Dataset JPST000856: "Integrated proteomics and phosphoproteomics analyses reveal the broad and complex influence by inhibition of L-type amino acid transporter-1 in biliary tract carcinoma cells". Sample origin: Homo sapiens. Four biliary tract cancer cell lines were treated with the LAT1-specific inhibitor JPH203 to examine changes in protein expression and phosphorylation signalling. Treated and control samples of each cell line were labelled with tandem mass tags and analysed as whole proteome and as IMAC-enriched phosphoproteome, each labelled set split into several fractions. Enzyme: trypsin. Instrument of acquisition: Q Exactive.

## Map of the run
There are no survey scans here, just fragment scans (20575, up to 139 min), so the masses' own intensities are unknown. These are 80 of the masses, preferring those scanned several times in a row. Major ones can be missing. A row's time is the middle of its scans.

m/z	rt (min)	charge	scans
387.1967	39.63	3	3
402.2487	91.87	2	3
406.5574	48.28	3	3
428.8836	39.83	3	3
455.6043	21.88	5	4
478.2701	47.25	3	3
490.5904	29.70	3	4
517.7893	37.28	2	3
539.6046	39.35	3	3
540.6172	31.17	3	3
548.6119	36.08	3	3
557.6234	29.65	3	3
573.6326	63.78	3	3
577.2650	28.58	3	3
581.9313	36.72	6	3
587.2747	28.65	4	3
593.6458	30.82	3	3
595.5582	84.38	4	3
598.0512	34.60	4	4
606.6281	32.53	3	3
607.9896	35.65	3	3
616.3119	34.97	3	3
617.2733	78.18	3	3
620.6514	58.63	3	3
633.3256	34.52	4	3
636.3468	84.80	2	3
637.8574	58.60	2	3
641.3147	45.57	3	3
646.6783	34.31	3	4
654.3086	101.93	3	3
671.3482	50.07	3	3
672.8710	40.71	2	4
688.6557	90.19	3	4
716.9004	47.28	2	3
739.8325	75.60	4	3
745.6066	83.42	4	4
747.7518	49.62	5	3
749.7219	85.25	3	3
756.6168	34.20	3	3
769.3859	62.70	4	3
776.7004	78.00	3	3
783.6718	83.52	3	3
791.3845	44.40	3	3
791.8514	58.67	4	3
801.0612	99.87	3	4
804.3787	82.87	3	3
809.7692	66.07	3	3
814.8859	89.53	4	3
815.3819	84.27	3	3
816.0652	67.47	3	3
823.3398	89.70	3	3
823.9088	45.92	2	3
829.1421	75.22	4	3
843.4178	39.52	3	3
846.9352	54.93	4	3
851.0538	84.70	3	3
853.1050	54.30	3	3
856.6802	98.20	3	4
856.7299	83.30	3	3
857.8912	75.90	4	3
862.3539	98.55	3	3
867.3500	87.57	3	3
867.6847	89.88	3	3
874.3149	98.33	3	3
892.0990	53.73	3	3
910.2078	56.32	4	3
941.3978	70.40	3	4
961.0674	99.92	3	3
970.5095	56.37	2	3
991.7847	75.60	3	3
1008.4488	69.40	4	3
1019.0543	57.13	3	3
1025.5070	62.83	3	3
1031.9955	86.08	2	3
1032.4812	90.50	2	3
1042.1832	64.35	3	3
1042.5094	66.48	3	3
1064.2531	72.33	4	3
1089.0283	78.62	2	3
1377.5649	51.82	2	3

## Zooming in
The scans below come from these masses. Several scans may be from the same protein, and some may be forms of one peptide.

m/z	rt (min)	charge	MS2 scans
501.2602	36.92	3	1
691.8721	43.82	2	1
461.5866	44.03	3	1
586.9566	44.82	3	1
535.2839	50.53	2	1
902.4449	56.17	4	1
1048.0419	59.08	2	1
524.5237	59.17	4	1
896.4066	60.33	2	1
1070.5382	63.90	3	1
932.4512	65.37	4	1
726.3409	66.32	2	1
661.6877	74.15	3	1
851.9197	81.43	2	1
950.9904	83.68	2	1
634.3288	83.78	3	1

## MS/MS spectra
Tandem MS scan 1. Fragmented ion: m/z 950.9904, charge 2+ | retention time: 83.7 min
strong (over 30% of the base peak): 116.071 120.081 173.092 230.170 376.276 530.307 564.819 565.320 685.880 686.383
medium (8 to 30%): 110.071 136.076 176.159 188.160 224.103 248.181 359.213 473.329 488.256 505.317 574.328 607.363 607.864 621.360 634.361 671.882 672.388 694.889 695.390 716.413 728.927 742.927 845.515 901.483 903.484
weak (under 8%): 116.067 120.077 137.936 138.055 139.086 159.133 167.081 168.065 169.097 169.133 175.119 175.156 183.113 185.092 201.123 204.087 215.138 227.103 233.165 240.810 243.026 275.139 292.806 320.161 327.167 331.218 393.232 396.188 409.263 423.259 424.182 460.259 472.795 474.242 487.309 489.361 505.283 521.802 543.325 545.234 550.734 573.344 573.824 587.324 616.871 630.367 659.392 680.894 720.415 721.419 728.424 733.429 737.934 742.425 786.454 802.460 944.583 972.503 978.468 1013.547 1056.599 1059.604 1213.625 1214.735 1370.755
Top candidate: (+229.16)-EEK(+229.16)VDS(+79.97)IELFGP
Assignment confidence: 99%
Alternative assignments: -
From: Interleukin-1 receptor-associated kinase-like 2 (IRAK2, O43187)
Fragment matches:
* 116.071 = y1+
* 120.081 = imm(F)
* 173.092 = y2+
* 230.170 = intact tag
* 320.161 = y3+
* 331.218 = a1+
* 359.213 = b1+
* 460.259 = a2+
* 488.256 = b2+
* 564.819 = b6-H3PO4++
* 565.320 = b6-H3PO4++ M+1
* 621.360 = b7-H3PO4++
* 685.880 = b8-H3PO4++
* 686.383 = b8-H3PO4++ M+1
* 742.425 = b9-H3PO4++
* 845.515 = b3+
* 944.583 = b4+
* 1059.604 = b5+
* 1370.755 = b8-H3PO4+

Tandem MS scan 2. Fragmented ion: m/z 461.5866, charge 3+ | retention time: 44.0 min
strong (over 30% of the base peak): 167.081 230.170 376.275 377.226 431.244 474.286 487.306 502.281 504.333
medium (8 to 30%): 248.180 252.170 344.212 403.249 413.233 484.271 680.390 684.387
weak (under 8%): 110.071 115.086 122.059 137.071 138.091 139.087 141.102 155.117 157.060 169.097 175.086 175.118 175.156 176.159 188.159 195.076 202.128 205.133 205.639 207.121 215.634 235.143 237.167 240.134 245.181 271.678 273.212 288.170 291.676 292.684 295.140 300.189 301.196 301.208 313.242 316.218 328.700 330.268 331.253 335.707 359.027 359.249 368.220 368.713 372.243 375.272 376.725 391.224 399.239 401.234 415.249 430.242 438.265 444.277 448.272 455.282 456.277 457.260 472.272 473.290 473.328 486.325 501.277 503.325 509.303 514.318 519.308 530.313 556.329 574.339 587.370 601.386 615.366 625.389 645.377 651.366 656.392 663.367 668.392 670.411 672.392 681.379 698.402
Top candidate: (+229.16)-NSAIS(+79.97)PQK(+229.16)
Assignment confidence: 99%
Alternative assignments: -
From: Zinc finger protein 644 (ZNF644, Q9H582)
Fragment matches:
* 230.170 = intact tag
* 292.684 = y3-NH3++
* 301.196 = y3++
* 316.218 = a1+
* 335.707 = y4-H3PO4++
* 344.212 = b1+
* 359.249 = y1-NH3+
* 376.275 = y1+
* 403.249 = a2+
* 413.233 = b2-H2O+
* 431.244 = b2+
* 474.286 = a3+
* 484.271 = b3-H2O+
* 486.325 = y2-H2O+
* 487.306 = y2-NH3+
* 502.281 = b3+
* 504.333 = y2+
* 587.370 = a4+
* 601.386 = y3+
* 615.366 = b4+
* 670.411 = y4-H3PO4+
* 684.387 = b5-H3PO4+

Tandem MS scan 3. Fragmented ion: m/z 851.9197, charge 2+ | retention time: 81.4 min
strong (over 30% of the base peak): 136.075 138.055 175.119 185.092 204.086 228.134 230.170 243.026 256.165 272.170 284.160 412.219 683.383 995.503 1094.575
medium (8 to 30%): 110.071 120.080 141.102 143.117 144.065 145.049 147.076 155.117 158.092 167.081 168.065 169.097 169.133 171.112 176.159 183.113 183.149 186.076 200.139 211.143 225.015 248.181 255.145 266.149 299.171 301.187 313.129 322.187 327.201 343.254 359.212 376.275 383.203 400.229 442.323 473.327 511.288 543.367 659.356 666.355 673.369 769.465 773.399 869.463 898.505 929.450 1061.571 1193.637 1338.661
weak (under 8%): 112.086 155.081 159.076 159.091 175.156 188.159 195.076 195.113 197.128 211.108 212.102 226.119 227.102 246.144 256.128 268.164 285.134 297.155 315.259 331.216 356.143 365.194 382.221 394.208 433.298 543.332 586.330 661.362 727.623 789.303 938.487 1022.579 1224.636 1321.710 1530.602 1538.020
Top candidate: (+42.01)-AAVQVVGS(+79.97)WPSVQPR
Assignment confidence: 99%
Alternative assignments: -
From: HEAT repeat-containing protein 6 (HEATR6, Q6AI08)
Fragment matches:
* 112.086 = imm(R-NH3)
* 158.092 = y1-NH3+
* 159.091 = imm(W)
* 167.081 = b2-H2O+
* 175.119 = y1+
* 185.092 = b2+
* 255.145 = y2-NH3+
* 256.165 = a3+
* 266.149 = b3-H2O+
* 272.170 = y2+
* 284.160 = b3+
* 299.171 = int(AVQ)
* 327.201 = int(VQV)
* 382.221 = y3-H2O+
* 383.203 = y3-NH3+
* 394.208 = b4-H2O+
* 400.229 = y3+
* 412.219 = b4+
* 511.288 = b5+
* 586.330 = y5+
* 666.355 = y6-NH3+
* 683.383 = y6+
* 869.463 = y7+
* 938.487 = y8-H3PO4+
* 995.503 = y9-H3PO4+
* 1094.575 = y10-H3PO4+
* 1193.637 = y11-H3PO4+
* 1321.710 = y12-H3PO4+

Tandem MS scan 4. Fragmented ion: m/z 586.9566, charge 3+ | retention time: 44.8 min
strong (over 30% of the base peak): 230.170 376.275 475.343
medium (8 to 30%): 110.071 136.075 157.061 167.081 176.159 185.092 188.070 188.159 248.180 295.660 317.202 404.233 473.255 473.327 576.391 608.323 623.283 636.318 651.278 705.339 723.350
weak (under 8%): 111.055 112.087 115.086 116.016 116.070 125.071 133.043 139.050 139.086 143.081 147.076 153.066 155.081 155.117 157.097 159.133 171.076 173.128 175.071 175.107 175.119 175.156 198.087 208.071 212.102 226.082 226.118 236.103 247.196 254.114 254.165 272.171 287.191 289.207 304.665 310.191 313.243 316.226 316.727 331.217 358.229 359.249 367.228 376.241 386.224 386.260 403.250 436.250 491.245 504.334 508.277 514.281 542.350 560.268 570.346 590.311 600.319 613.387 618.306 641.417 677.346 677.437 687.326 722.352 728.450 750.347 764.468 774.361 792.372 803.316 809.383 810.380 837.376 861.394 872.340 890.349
Top candidate: (+229.16)-SSS(+79.97)YSSSSTTVK(+229.16)
Assignment confidence: 90%
Alternative assignments: (+229.16)-SS(+79.97)SYSSSSTTVK(+229.16) [5%]
From: Proteinase-activated receptor 2 (F2RL1, P55085)
Fragment matches under the best match:
* 136.075 = imm(Y)
* 230.170 = intact tag
* 289.207 = a1+
* 317.202 = b1+
* 359.249 = y1-NH3+
* 376.241 = a2+
* 376.275 = y1+
* 386.224 = b2-H2O+
* 404.233 = b2+
* 473.255 = b3-H3PO4+
* 475.343 = y2+
* 576.391 = y3+
* 636.318 = b4-H3PO4+
* 677.437 = y4+
* 723.350 = b5-H3PO4+
* 764.468 = y5+
* 803.316 = b5-H2O+
* 810.380 = b6-H3PO4+
* 890.349 = b6-H2O+

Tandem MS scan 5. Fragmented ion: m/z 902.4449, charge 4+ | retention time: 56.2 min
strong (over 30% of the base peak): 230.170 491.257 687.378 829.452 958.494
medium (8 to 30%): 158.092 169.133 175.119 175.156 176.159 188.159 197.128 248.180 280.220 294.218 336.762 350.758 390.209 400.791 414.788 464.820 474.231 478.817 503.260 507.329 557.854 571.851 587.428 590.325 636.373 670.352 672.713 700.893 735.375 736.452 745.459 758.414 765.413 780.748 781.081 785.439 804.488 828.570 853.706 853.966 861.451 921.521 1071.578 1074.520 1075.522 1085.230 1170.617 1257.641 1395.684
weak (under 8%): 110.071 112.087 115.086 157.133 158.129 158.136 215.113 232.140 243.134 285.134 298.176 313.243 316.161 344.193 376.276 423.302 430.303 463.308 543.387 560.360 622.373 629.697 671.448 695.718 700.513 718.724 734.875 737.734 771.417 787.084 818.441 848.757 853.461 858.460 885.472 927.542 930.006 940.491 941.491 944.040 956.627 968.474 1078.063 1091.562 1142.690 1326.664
Top candidate: (+229.16)-K(+229.16)IQQGEEEEK(+229.16)ES(+79.97)S(+79.97)GEIEAAPVTGTGR
Assignment confidence: 99%
Alternative assignments: -
From: HEAT repeat-containing protein 6 (HEATR6, Q6AI08)
Fragment matches:
* 112.087 = imm(R-NH3)
* 158.092 = y1-NH3+
* 169.133 = int(PV-CO)
* 175.119 = y1+
* 197.128 = int(PV)
* 215.113 = y2-NH3+
* 230.170 = intact tag
* 232.140 = y2+
* 243.134 = int(EI)
* 294.218 = b1++
* 298.176 = int(PVT)
* 316.161 = y3-NH3+
* 344.193 = y7++
* 350.758 = b2++
* 390.209 = y4+
* 414.788 = b3++
* 474.231 = y5-NH3+
* 478.817 = b4++
* 491.257 = y5+
* 507.329 = b5++
* 571.851 = b6++
* 587.428 = b1+
* 590.325 = y6+
* 629.697 = b10+++
* 636.373 = b7++
* 670.352 = y7-NH3+
* 672.713 = b11+++
* 687.378 = y7+
* 700.513 = b2+
* 700.893 = b8++
* 758.414 = y8+
* 765.413 = b9++
* 828.570 = b3+
* 829.452 = y9+
* 940.491 = y10-H2O+
* 941.491 = y10-H2O+ M+1
* 944.040 = b10++
* 956.627 = b4+
* 958.494 = y10+
* 1071.578 = y11+
* 1142.690 = b6+
* 1257.641 = y13+
* 1326.664 = y14-H3PO4+

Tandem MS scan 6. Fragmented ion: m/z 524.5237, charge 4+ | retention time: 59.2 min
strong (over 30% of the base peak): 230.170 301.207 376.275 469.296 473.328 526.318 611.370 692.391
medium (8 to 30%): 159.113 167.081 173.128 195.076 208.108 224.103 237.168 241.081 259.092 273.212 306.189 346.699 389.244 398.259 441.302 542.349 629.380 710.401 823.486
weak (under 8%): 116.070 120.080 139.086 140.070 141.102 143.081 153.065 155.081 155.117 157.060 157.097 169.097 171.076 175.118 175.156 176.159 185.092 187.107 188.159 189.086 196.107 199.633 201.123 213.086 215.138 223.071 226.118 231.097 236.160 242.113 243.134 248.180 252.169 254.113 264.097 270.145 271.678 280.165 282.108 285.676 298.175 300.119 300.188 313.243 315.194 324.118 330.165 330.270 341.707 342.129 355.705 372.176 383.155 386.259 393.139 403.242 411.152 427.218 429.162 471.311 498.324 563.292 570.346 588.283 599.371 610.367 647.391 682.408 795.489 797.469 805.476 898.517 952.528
Top candidate: (+229.16)-APAGPSLEETSVSS(+79.97)PK(+229.16)
Assignment confidence: 90%
Alternative assignments: -
From: HEAT repeat-containing protein 6 (HEATR6, Q6AI08)
Fragment matches:
* 141.102 = int(PA-CO)
* 155.081 = int(GP)
* 157.097 = int(PS-CO)
* 159.113 = int(SV-CO)
* 167.081 = int(PS-H2O)
* 169.097 = int(PA)
* 171.076 = int(TS-H2O)
* 173.128 = int(SL-CO)
* 185.092 = int(PS)
* 187.107 = int(SV)
* 189.086 = int(TS)
* 201.123 = int(SL)
* 213.086 = int(ET-H2O)
* 215.138 = int(LE-CO)
* 224.103 = int(GPS-H2O)
* 226.118 = int(PAG)
* 230.170 = intact tag
* 231.097 = int(ET)
* 237.168 = y2++
* 241.081 = int(EE-H2O)
* 242.113 = int(GPS)
* 243.134 = int(LE)
* 259.092 = int(EE)
* 271.678 = y3-H3PO4++
* 273.212 = a1+
* 280.165 = int(PSL-H2O)
* 298.175 = int(PSL)
* 301.207 = b1+
* 315.194 = y4-H3PO4++
* 330.165 = int(SLE)
* 372.176 = int(LEE)
* 376.275 = y1+
* 398.259 = b2+
* 427.218 = int(PSLE)
* 441.302 = a3+
* 469.296 = b3+
* 473.328 = y2+
* 498.324 = a4+
* 526.318 = b4+
* 542.349 = y3-H3PO4+
* 629.380 = y4-H3PO4+
* 682.408 = a6+
* 692.391 = b6-H2O+
* 710.401 = b6+
* 795.489 = a7+
* 805.476 = b7-H2O+
* 823.486 = b7+
* 952.528 = b8+

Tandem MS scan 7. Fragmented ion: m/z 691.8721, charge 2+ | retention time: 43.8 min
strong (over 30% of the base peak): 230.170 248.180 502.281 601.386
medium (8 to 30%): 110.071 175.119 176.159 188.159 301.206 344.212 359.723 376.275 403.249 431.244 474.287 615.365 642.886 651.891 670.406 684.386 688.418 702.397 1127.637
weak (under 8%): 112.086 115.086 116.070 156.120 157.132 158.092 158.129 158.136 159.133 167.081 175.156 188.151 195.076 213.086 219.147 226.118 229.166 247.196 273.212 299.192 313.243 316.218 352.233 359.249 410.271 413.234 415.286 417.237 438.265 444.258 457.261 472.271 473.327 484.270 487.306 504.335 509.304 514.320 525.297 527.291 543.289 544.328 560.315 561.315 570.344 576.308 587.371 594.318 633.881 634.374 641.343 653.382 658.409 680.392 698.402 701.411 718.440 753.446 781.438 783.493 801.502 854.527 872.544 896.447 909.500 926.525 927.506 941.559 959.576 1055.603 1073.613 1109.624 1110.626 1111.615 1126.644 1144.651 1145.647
Same neutral mass as scan 2, at another charge and at about the same time. Shared peaks include scan 2's b1+, b2+, b3+, b4+, y1+, y2+ and y3+.
Top candidate: (+229.16)-NSAIS(+79.97)PQK(+229.16)
Assignment confidence: 90%
Alternative assignments: -
From: Zinc finger protein 644 (ZNF644, Q9H582)
Fragment matches:
* 230.170 = intact tag
* 316.218 = a1+
* 344.212 = b1+
* 359.249 = y1-NH3+
* 376.275 = y1+
* 403.249 = a2+
* 413.234 = b2-H2O+
* 431.244 = b2+
* 474.287 = a3+
* 484.270 = b3-H2O+
* 487.306 = y2-NH3+
* 502.281 = b3+
* 504.335 = y2+
* 587.371 = a4+
* 601.386 = y3+
* 615.365 = b4+
* 642.886 = precursor-H3PO4++
* 670.406 = y4-H3PO4+
* 684.386 = b5-H3PO4+
* 781.438 = b6-H3PO4+
* 783.493 = y5-H3PO4+
* 854.527 = y6-H3PO4+
* 909.500 = b7-H3PO4+
* 941.559 = y7-H3PO4+

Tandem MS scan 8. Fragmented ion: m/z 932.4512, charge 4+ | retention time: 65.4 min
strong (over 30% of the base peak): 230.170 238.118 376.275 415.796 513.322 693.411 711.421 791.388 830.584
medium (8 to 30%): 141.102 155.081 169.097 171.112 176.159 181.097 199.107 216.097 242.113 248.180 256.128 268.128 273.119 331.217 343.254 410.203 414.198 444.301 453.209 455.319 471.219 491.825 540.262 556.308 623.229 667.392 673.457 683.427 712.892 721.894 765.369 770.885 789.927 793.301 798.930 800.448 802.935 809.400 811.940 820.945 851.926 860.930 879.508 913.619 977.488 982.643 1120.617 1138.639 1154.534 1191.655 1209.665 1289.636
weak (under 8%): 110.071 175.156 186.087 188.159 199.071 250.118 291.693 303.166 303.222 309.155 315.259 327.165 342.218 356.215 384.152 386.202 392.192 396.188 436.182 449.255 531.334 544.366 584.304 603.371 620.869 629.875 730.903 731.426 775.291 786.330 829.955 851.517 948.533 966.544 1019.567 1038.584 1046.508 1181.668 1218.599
Top candidate: (+229.16)-TLSPT(+79.97)PASATAPTSQGIPTS(+79.97)DEEST(+79.97)PK(+229.16)K(+229.16)
Assignment confidence: 25%
Alternative assignments: (+229.16)-TLSPT(+79.97)PASATAPTSQGIPT(+79.97)SDEEST(+79.97)PK(+229.16)K(+229.16) [20%]; (+229.16)-TLS(+79.97)PTPASATAPTSQGIPT(+79.97)S(+79.97)DEESTPK(+229.16)K(+229.16) [20%]; (+229.16)-TLSPT(+79.97)PASATAPTS(+79.97)QGIPTS(+79.97)DEESTPK(+229.16)K(+229.16) [5%]
From: Inner centromere protein (INCENP, Q9NQS7), if the peptide is right
Fragment matches under the best match:
* 230.170 = intact tag
* 238.118 = int(PAS-H2O)
* 256.128 = int(PAS)
* 273.119 = int(SQG)
* 303.222 = a1+
* 327.165 = int(PASA)
* 331.217 = b1+
* 376.275 = y1+
* 386.202 = int(SQGI)
* 414.198 = int(PTSQ)
* 415.796 = y3++
* 444.301 = b2+
* 471.219 = int(PTSQG)
* 513.322 = b3-H2O+
* 531.334 = b3+
* 584.304 = int(PTSQGI)
* 629.875 = y7-H3PO4++
* 711.421 = b5-H3PO4+
* 770.885 = y9-H3PO4++
* 791.388 = b5-H2O+
* 809.400 = b5+
* 830.584 = y3+
* 879.508 = b7-H3PO4+
* 913.619 = y4-H3PO4+
* 966.544 = b8-H3PO4+
* 977.488 = b7+
* 1046.508 = b8-H2O+
* 1209.665 = b11-H3PO4+
* 1218.599 = b10-H2O+
* 1289.636 = b11-H2O+

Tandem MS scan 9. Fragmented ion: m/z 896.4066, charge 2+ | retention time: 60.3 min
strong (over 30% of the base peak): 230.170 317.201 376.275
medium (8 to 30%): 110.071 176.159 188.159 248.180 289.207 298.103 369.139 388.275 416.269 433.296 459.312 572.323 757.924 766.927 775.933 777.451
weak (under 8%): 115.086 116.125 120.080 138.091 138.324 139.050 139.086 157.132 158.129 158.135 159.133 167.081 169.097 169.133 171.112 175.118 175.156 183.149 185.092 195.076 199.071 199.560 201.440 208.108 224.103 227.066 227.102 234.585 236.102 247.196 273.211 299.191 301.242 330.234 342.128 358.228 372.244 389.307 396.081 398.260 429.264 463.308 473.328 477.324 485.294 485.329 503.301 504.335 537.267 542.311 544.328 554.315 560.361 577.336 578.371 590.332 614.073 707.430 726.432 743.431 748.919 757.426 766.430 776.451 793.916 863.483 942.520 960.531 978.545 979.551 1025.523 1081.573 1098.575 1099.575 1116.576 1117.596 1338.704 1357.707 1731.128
Top candidate: (+229.16)-SVSSPS(+79.97)S(+79.97)FTM(+15.99)K(+229.16)
Assignment confidence: 35%
Alternative assignments: (+229.16)-SVSSPSS(+79.97)FT(+79.97)M(+15.99)K(+229.16) [20%]; (+229.16)-SVSSPS(+79.97)SFT(+79.97)M(+15.99)K(+229.16) [20%]; (+229.16)-SVSS(+79.97)PSS(+79.97)FTM(+15.99)K(+229.16) [5%]
From: Receptor-type tyrosine-protein phosphatase mu (PTPRM, P28827)
Fragment matches under the best match:
* 120.080 = imm(F)
* 230.170 = intact tag
* 289.207 = a1+
* 317.201 = b1+
* 376.275 = y1+
* 388.275 = a2+
* 398.260 = b2-H2O+
* 416.269 = b2+
* 459.312 = y2-CH4SO+
* 485.294 = b3-H2O+
* 503.301 = b3+
* 560.361 = y3-CH4SO+
* 572.323 = b4-H2O+
* 590.332 = b4+
* 707.430 = y4-CH4SO+

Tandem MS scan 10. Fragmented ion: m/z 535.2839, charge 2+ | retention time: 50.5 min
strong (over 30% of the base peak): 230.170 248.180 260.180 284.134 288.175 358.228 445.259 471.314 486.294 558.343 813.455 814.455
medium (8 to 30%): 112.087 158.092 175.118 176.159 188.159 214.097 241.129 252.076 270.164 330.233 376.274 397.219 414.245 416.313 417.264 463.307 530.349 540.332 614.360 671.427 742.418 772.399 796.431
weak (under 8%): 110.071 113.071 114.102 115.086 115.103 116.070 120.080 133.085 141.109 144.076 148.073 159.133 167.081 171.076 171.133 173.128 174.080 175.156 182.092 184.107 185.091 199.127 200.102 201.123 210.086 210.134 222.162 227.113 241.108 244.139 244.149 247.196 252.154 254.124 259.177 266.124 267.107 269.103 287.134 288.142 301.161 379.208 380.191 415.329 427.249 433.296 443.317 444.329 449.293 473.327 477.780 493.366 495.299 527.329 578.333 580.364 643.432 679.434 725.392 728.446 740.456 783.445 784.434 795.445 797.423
Top candidate: (+229.16)-QSLLGS(+79.97)R
Assignment confidence: 99%
Alternative assignments: -
From: Rho guanine nucleotide exchange factor 2 (ARHGEF2, Q92974)
Fragment matches:
* 112.087 = imm(R-NH3)
* 158.092 = y1-NH3+
* 175.118 = y1+
* 230.170 = intact tag
* 244.139 = y2-H3PO4+
* 301.161 = y3-H3PO4+
* 330.233 = a1+
* 358.228 = b1+
* 414.245 = y4-H3PO4+
* 417.264 = a2+
* 427.249 = b2-H2O+
* 445.259 = b2+
* 486.294 = precursor-H3PO4++
* 527.329 = y5-H3PO4+
* 530.349 = a3+
* 540.332 = b3-H2O+
* 558.343 = b3+
* 614.360 = y6-H3PO4+
* 643.432 = a4+
* 671.427 = b4+
* 728.446 = b5+

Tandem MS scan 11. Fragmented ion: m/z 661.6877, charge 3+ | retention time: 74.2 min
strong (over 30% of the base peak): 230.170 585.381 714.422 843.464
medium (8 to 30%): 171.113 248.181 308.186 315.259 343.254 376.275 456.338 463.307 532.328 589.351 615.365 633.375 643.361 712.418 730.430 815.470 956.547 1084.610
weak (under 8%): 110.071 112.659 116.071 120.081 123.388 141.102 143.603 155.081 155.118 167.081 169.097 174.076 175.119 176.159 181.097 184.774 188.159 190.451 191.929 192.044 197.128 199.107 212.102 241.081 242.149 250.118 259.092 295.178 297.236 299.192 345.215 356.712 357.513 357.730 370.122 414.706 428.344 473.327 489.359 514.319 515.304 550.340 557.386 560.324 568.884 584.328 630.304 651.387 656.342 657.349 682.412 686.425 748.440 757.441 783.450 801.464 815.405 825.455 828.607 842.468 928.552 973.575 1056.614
Top candidate: (+229.16)-LLEEEIQAPTS(+79.97)SK(+229.16)
Assignment confidence: 70%
Alternative assignments: (+229.16)-LLEEEIQAPT(+79.97)SSK(+229.16) [30%]
From: RNA polymerase II-associated factor 1 homolog (PAF1, Q8N7H5)
Fragment matches under the best match:
* 141.102 = int(AP-CO)
* 169.097 = int(AP)
* 171.113 = int(PT-CO)
* 181.097 = int(PT-H2O)
* 199.107 = int(PT)
* 230.170 = intact tag
* 241.081 = int(EE-H2O)
* 242.149 = int(IQ)
* 259.092 = int(EE)
* 315.259 = a1+
* 343.254 = b1+
* 376.275 = y1+
* 414.706 = y5++
* 428.344 = a2+
* 456.338 = b2+
* 463.307 = y2+
* 532.328 = y3-H3PO4+
* 557.386 = a3+
* 585.381 = b3+
* 630.304 = y3+
* 633.375 = y4-H3PO4+
* 686.425 = a4+
* 714.422 = b4+
* 730.430 = y5-H3PO4+
* 801.464 = y6-H3PO4+
* 815.470 = a5+
* 825.455 = b5-H2O+
* 843.464 = b5+
* 928.552 = a6+
* 956.547 = b6+
* 1056.614 = a7+
* 1084.610 = b7+

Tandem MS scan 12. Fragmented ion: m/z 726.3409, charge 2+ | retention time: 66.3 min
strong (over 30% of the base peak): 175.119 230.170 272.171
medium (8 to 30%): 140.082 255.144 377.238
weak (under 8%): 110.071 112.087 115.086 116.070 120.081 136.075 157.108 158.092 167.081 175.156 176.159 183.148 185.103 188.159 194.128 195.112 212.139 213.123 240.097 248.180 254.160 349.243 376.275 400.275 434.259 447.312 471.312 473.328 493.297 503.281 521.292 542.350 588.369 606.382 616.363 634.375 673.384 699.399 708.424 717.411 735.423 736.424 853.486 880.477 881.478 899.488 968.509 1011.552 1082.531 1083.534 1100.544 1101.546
Top candidate: (+229.16)-FGSLTYS(+79.97)DPR
Assignment confidence: 80%
Alternative assignments: (+229.16)-FGSLT(+79.97)YSDPR [15%]
From: GATOR2 complex protein WDR59 (WDR59, Q6PJI9)
Fragment matches under the best match:
* 112.087 = imm(R-NH3)
* 120.081 = imm(F)
* 136.075 = imm(Y)
* 157.108 = y1-H2O+
* 158.092 = y1-NH3+
* 175.119 = y1+
* 230.170 = intact tag
* 254.160 = y2-H2O+
* 255.144 = y2-NH3+
* 272.171 = y2+
* 349.243 = a1+
* 377.238 = b1+
* 434.259 = b2+
* 493.297 = a3+
* 503.281 = b3-H2O+
* 521.292 = b3+
* 606.382 = a4+
* 616.363 = b4-H2O+
* 634.375 = b4+
* 717.411 = b5-H2O+
* 735.423 = b5+
* 880.477 = b6-H2O+
* 1082.531 = b8-H3PO4+

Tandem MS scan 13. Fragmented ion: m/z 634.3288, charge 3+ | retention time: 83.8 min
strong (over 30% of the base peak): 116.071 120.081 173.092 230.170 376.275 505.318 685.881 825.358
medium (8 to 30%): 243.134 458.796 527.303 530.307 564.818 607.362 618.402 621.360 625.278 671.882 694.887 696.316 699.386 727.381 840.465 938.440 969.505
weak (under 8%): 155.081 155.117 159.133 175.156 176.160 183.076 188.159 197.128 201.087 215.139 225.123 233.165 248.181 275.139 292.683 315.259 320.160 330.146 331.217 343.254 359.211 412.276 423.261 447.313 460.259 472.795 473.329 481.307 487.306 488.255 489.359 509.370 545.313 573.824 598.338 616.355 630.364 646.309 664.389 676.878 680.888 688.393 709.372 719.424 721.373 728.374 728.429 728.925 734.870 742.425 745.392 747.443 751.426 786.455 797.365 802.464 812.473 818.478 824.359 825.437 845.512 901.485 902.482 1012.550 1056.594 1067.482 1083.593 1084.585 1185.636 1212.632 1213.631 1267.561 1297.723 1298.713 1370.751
The same neutral mass as scan 1, in a different charge state and at about the same time. Shared peaks include scan 1's b1+, b2+, b3+, y1+, y2+ and y3+.
Top candidate: (+229.16)-EEK(+229.16)VDS(+79.97)IELFGP
Assignment confidence: 99%
Alternative assignments: -
From: Interleukin-1 receptor-associated kinase-like 2 (IRAK2, O43187)
Fragment matches:
* 116.071 = y1+
* 120.081 = imm(F)
* 155.081 = y2-H2O+
* 173.092 = y2+
* 230.170 = intact tag
* 320.160 = y3+
* 331.217 = a1+
* 359.211 = b1+
* 423.261 = b3++
* 460.259 = a2+
* 472.795 = b4++
* 488.255 = b2+
* 530.307 = b5++
* 564.818 = b6-H3PO4++
* 621.360 = b7-H3PO4++
* 685.881 = b8-H3PO4++
* 734.870 = b8++
* 742.425 = b9-H3PO4++
* 824.359 = y7-H2O+
* 845.512 = b3+
* 1370.751 = b8-H3PO4+

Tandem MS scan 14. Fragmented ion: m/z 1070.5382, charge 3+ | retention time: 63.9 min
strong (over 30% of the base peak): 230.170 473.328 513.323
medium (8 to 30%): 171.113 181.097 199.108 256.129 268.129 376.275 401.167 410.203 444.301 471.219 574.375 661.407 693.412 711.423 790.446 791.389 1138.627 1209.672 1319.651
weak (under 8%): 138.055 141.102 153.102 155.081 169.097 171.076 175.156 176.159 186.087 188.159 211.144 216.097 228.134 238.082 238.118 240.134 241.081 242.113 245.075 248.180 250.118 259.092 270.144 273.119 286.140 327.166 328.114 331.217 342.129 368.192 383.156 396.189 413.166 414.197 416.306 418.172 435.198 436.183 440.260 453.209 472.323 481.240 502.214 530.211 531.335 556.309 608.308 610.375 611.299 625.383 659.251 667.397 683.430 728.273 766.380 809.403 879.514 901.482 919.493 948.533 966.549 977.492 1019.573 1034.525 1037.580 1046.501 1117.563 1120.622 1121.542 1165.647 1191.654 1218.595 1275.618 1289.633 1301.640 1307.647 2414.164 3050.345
Top candidate: (+229.16)-TLS(+79.97)PTPASATAPTSQGIPTSDEESTPK(+229.16)
Assignment confidence: 95%
Alternative assignments: -
From: Inner centromere protein (INCENP, Q9NQS7)
Fragment matches:
* 141.102 = int(PA-CO)
* 169.097 = int(PA)
* 171.113 = int(GI)
* 181.097 = int(PT-H2O)
* 186.087 = int(QG)
* 199.108 = int(PT)
* 211.144 = int(IP)
* 216.097 = int(SQ)
* 230.170 = intact tag
* 238.118 = int(PAS-H2O)
* 241.081 = int(EE-H2O)
* 245.075 = int(DE)
* 256.129 = int(PAS)
* 259.092 = int(EE)
* 268.129 = int(PTS-H2O)
* 270.144 = int(TPA)
* 273.119 = int(SQG)
* 286.140 = int(PTS)
* 327.166 = int(PASA)
* 331.217 = b1+
* 376.275 = y1+
* 401.167 = int(PTSD)
* 414.197 = int(PTSQ)
* 416.306 = a2+
* 444.301 = b2+
* 471.219 = int(PTSQG)
* 473.328 = y2+
* 513.323 = b3-H3PO4+
* 530.211 = int(PTSDE)
* 574.375 = y3+
* 610.375 = b4-H3PO4+
* 611.299 = b3+
* 659.251 = int(PTSDEE)
* 661.407 = y4+
* 711.423 = b5-H3PO4+
* 790.446 = y5+
* 791.389 = b5-H2O+
* 809.403 = b5+
* 879.514 = b7-H3PO4+
* 901.482 = y6-H2O+
* 919.493 = y6+
* 966.549 = b8-H3PO4+
* 977.492 = b7+
* 1034.525 = y7+
* 1037.580 = b9-H3PO4+
* 1046.501 = b8-H2O+
* 1121.542 = y8+
* 1138.627 = b10-H3PO4+
* 1209.672 = b11-H3PO4+
* 1218.595 = b10-H2O+
* 1289.633 = b11-H2O+
* 1301.640 = y10-H2O+
* 1307.647 = b11+
* 1319.651 = y10+

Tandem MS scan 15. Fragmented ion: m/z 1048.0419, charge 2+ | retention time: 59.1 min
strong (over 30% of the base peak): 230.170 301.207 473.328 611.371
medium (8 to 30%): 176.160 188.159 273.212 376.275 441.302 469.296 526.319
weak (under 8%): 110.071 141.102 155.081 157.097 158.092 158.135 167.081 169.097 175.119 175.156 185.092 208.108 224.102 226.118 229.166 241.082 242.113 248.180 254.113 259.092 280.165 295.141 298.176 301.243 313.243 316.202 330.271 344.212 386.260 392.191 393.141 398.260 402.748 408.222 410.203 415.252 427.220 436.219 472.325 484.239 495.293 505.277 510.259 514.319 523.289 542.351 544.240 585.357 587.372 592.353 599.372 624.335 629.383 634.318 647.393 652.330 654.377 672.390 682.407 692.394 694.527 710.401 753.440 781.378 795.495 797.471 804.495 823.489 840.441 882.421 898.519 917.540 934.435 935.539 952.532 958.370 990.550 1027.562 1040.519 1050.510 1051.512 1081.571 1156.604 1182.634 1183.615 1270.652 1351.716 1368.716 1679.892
Same neutral mass as scan 6, at another charge and at about the same time. Recurring here: that scan's b2+, b3+, b4+, b6+, b7+, b8+, y1+ and y2+.
Top candidate: (+229.16)-APAGPSLEETSVSS(+79.97)PK(+229.16)
Assignment confidence: 90%
Alternative assignments: -
From: HEAT repeat-containing protein 6 (HEATR6, Q6AI08)
Fragment matches:
* 224.102 = int(GPS-H2O)
* 226.118 = int(PAG)
* 230.170 = intact tag
* 242.113 = int(GPS)
* 273.212 = a1+
* 280.165 = int(PSL-H2O)
* 298.176 = int(PSL)
* 301.207 = b1+
* 376.275 = y1+
* 398.260 = b2+
* 410.203 = int(PAGPS)
* 427.220 = int(PSLE)
* 441.302 = a3+
* 469.296 = b3+
* 473.328 = y2+
* 523.289 = y8-H3PO4++
* 526.319 = b4+
* 542.351 = y3-H3PO4+
* 629.383 = y4-H3PO4+
* 682.407 = a6+
* 692.394 = b6-H2O+
* 710.401 = b6+
* 795.495 = a7+
* 823.489 = b7+
* 952.532 = b8+
* 1081.571 = b9+
* 1368.716 = b12+

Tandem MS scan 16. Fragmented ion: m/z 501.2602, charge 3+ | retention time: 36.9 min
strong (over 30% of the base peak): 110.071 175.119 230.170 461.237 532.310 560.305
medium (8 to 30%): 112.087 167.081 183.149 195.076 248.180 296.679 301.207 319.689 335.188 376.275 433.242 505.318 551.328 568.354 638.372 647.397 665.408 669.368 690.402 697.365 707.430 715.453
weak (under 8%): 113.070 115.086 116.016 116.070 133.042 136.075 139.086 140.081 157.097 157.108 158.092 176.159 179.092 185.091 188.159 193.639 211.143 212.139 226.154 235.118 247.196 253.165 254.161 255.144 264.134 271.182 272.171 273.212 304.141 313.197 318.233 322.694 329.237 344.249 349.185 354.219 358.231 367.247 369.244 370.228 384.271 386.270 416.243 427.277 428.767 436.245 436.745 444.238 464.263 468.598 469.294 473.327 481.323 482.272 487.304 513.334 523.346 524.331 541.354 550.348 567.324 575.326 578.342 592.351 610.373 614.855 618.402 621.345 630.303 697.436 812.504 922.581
Top candidate: (+229.16)-AC(+57.02)VHPS(+79.97)PLRR
Assignment confidence: 99%
Alternative assignments: -
From: Histone-lysine N-methyltransferase KMT5C (KMT5C, Q86Y97)
Fragment matches:
* 110.071 = imm(H)
* 112.087 = imm(R-NH3)
* 133.042 = imm(C(cam))
* 157.108 = y1-H2O+
* 158.092 = y1-NH3+
* 175.119 = y1+
* 183.149 = int(PL-CO)
* 211.143 = int(PL)
* 230.170 = intact tag
* 235.118 = int(HP)
* 271.182 = y4++
* 273.212 = a1+
* 301.207 = b1+
* 349.185 = b4++
* 354.219 = y6-H3PO4++
* 367.247 = int(PLR)
* 427.277 = y3-NH3+
* 433.242 = a2+
* 461.237 = b2+
* 468.598 = precursor-H3PO4+++
* 523.346 = y4-H2O+
* 524.331 = y4-NH3+
* 532.310 = a3+
* 541.354 = y4+
* 560.305 = b3+
* 610.373 = y5-H3PO4+
* 669.368 = a4+
* 697.365 = b4+
* 707.430 = y6-H3PO4+

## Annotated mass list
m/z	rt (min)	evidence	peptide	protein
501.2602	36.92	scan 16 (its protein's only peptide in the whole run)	(+229.16)-AC(+57.02)VHPS(+79.97)PLRR	KMT5C (rests on one peptide)
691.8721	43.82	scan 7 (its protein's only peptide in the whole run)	(+229.16)-NSAIS(+79.97)PQK(+229.16)	ZNF644 (rests on one peptide)
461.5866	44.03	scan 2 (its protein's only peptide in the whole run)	(+229.16)-NSAIS(+79.97)PQK(+229.16)	ZNF644 (rests on one peptide)
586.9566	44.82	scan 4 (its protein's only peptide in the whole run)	(+229.16)-SSS(+79.97)YSSSSTTVK(+229.16) (site uncertain)	F2RL1 (rests on one peptide)
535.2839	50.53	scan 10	(+229.16)-QSLLGS(+79.97)R	ARHGEF2
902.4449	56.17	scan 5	(+229.16)-K(+229.16)IQQGEEEEK(+229.16)ES(+79.97)S(+79.97)GEIEAAPVTGTGR	HEATR6
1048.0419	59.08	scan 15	(+229.16)-APAGPSLEETSVSS(+79.97)PK(+229.16)	HEATR6
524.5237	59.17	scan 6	(+229.16)-APAGPSLEETSVSS(+79.97)PK(+229.16)	HEATR6
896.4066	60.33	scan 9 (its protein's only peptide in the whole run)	(+229.16)-SVSSPS(+79.97)S(+79.97)FTM(+15.99)K(+229.16) (site uncertain)	PTPRM (rests on one peptide)
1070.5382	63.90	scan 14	(+229.16)-TLS(+79.97)PTPASATAPTSQGIPTSDEESTPK(+229.16)	INCENP
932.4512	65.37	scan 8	(+229.16)-TLSPT(+79.97)PASATAPTSQGIPTS(+79.97)DEEST(+79.97)PK(+229.16)K(+229.16) (only a guess)	INCENP, if the peptide is right
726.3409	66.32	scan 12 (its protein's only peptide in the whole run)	(+229.16)-FGSLTYS(+79.97)DPR (site uncertain)	WDR59 (rests on one peptide)
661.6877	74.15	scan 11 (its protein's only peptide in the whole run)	(+229.16)-LLEEEIQAPTS(+79.97)SK(+229.16) (site uncertain)	PAF1 (rests on one peptide)
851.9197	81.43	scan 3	(+42.01)-AAVQVVGS(+79.97)WPSVQPR	HEATR6
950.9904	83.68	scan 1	(+229.16)-EEK(+229.16)VDS(+79.97)IELFGP	IRAK2
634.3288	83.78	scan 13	(+229.16)-EEK(+229.16)VDS(+79.97)IELFGP	IRAK2

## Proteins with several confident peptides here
- Scans 3, 5, 6 and 15: 3 peptides of HEAT repeat-containing protein 6 (HEATR6, Q6AI08). These scans cover residues 2-16, 325-350 and 630-645 of its 1181 residues.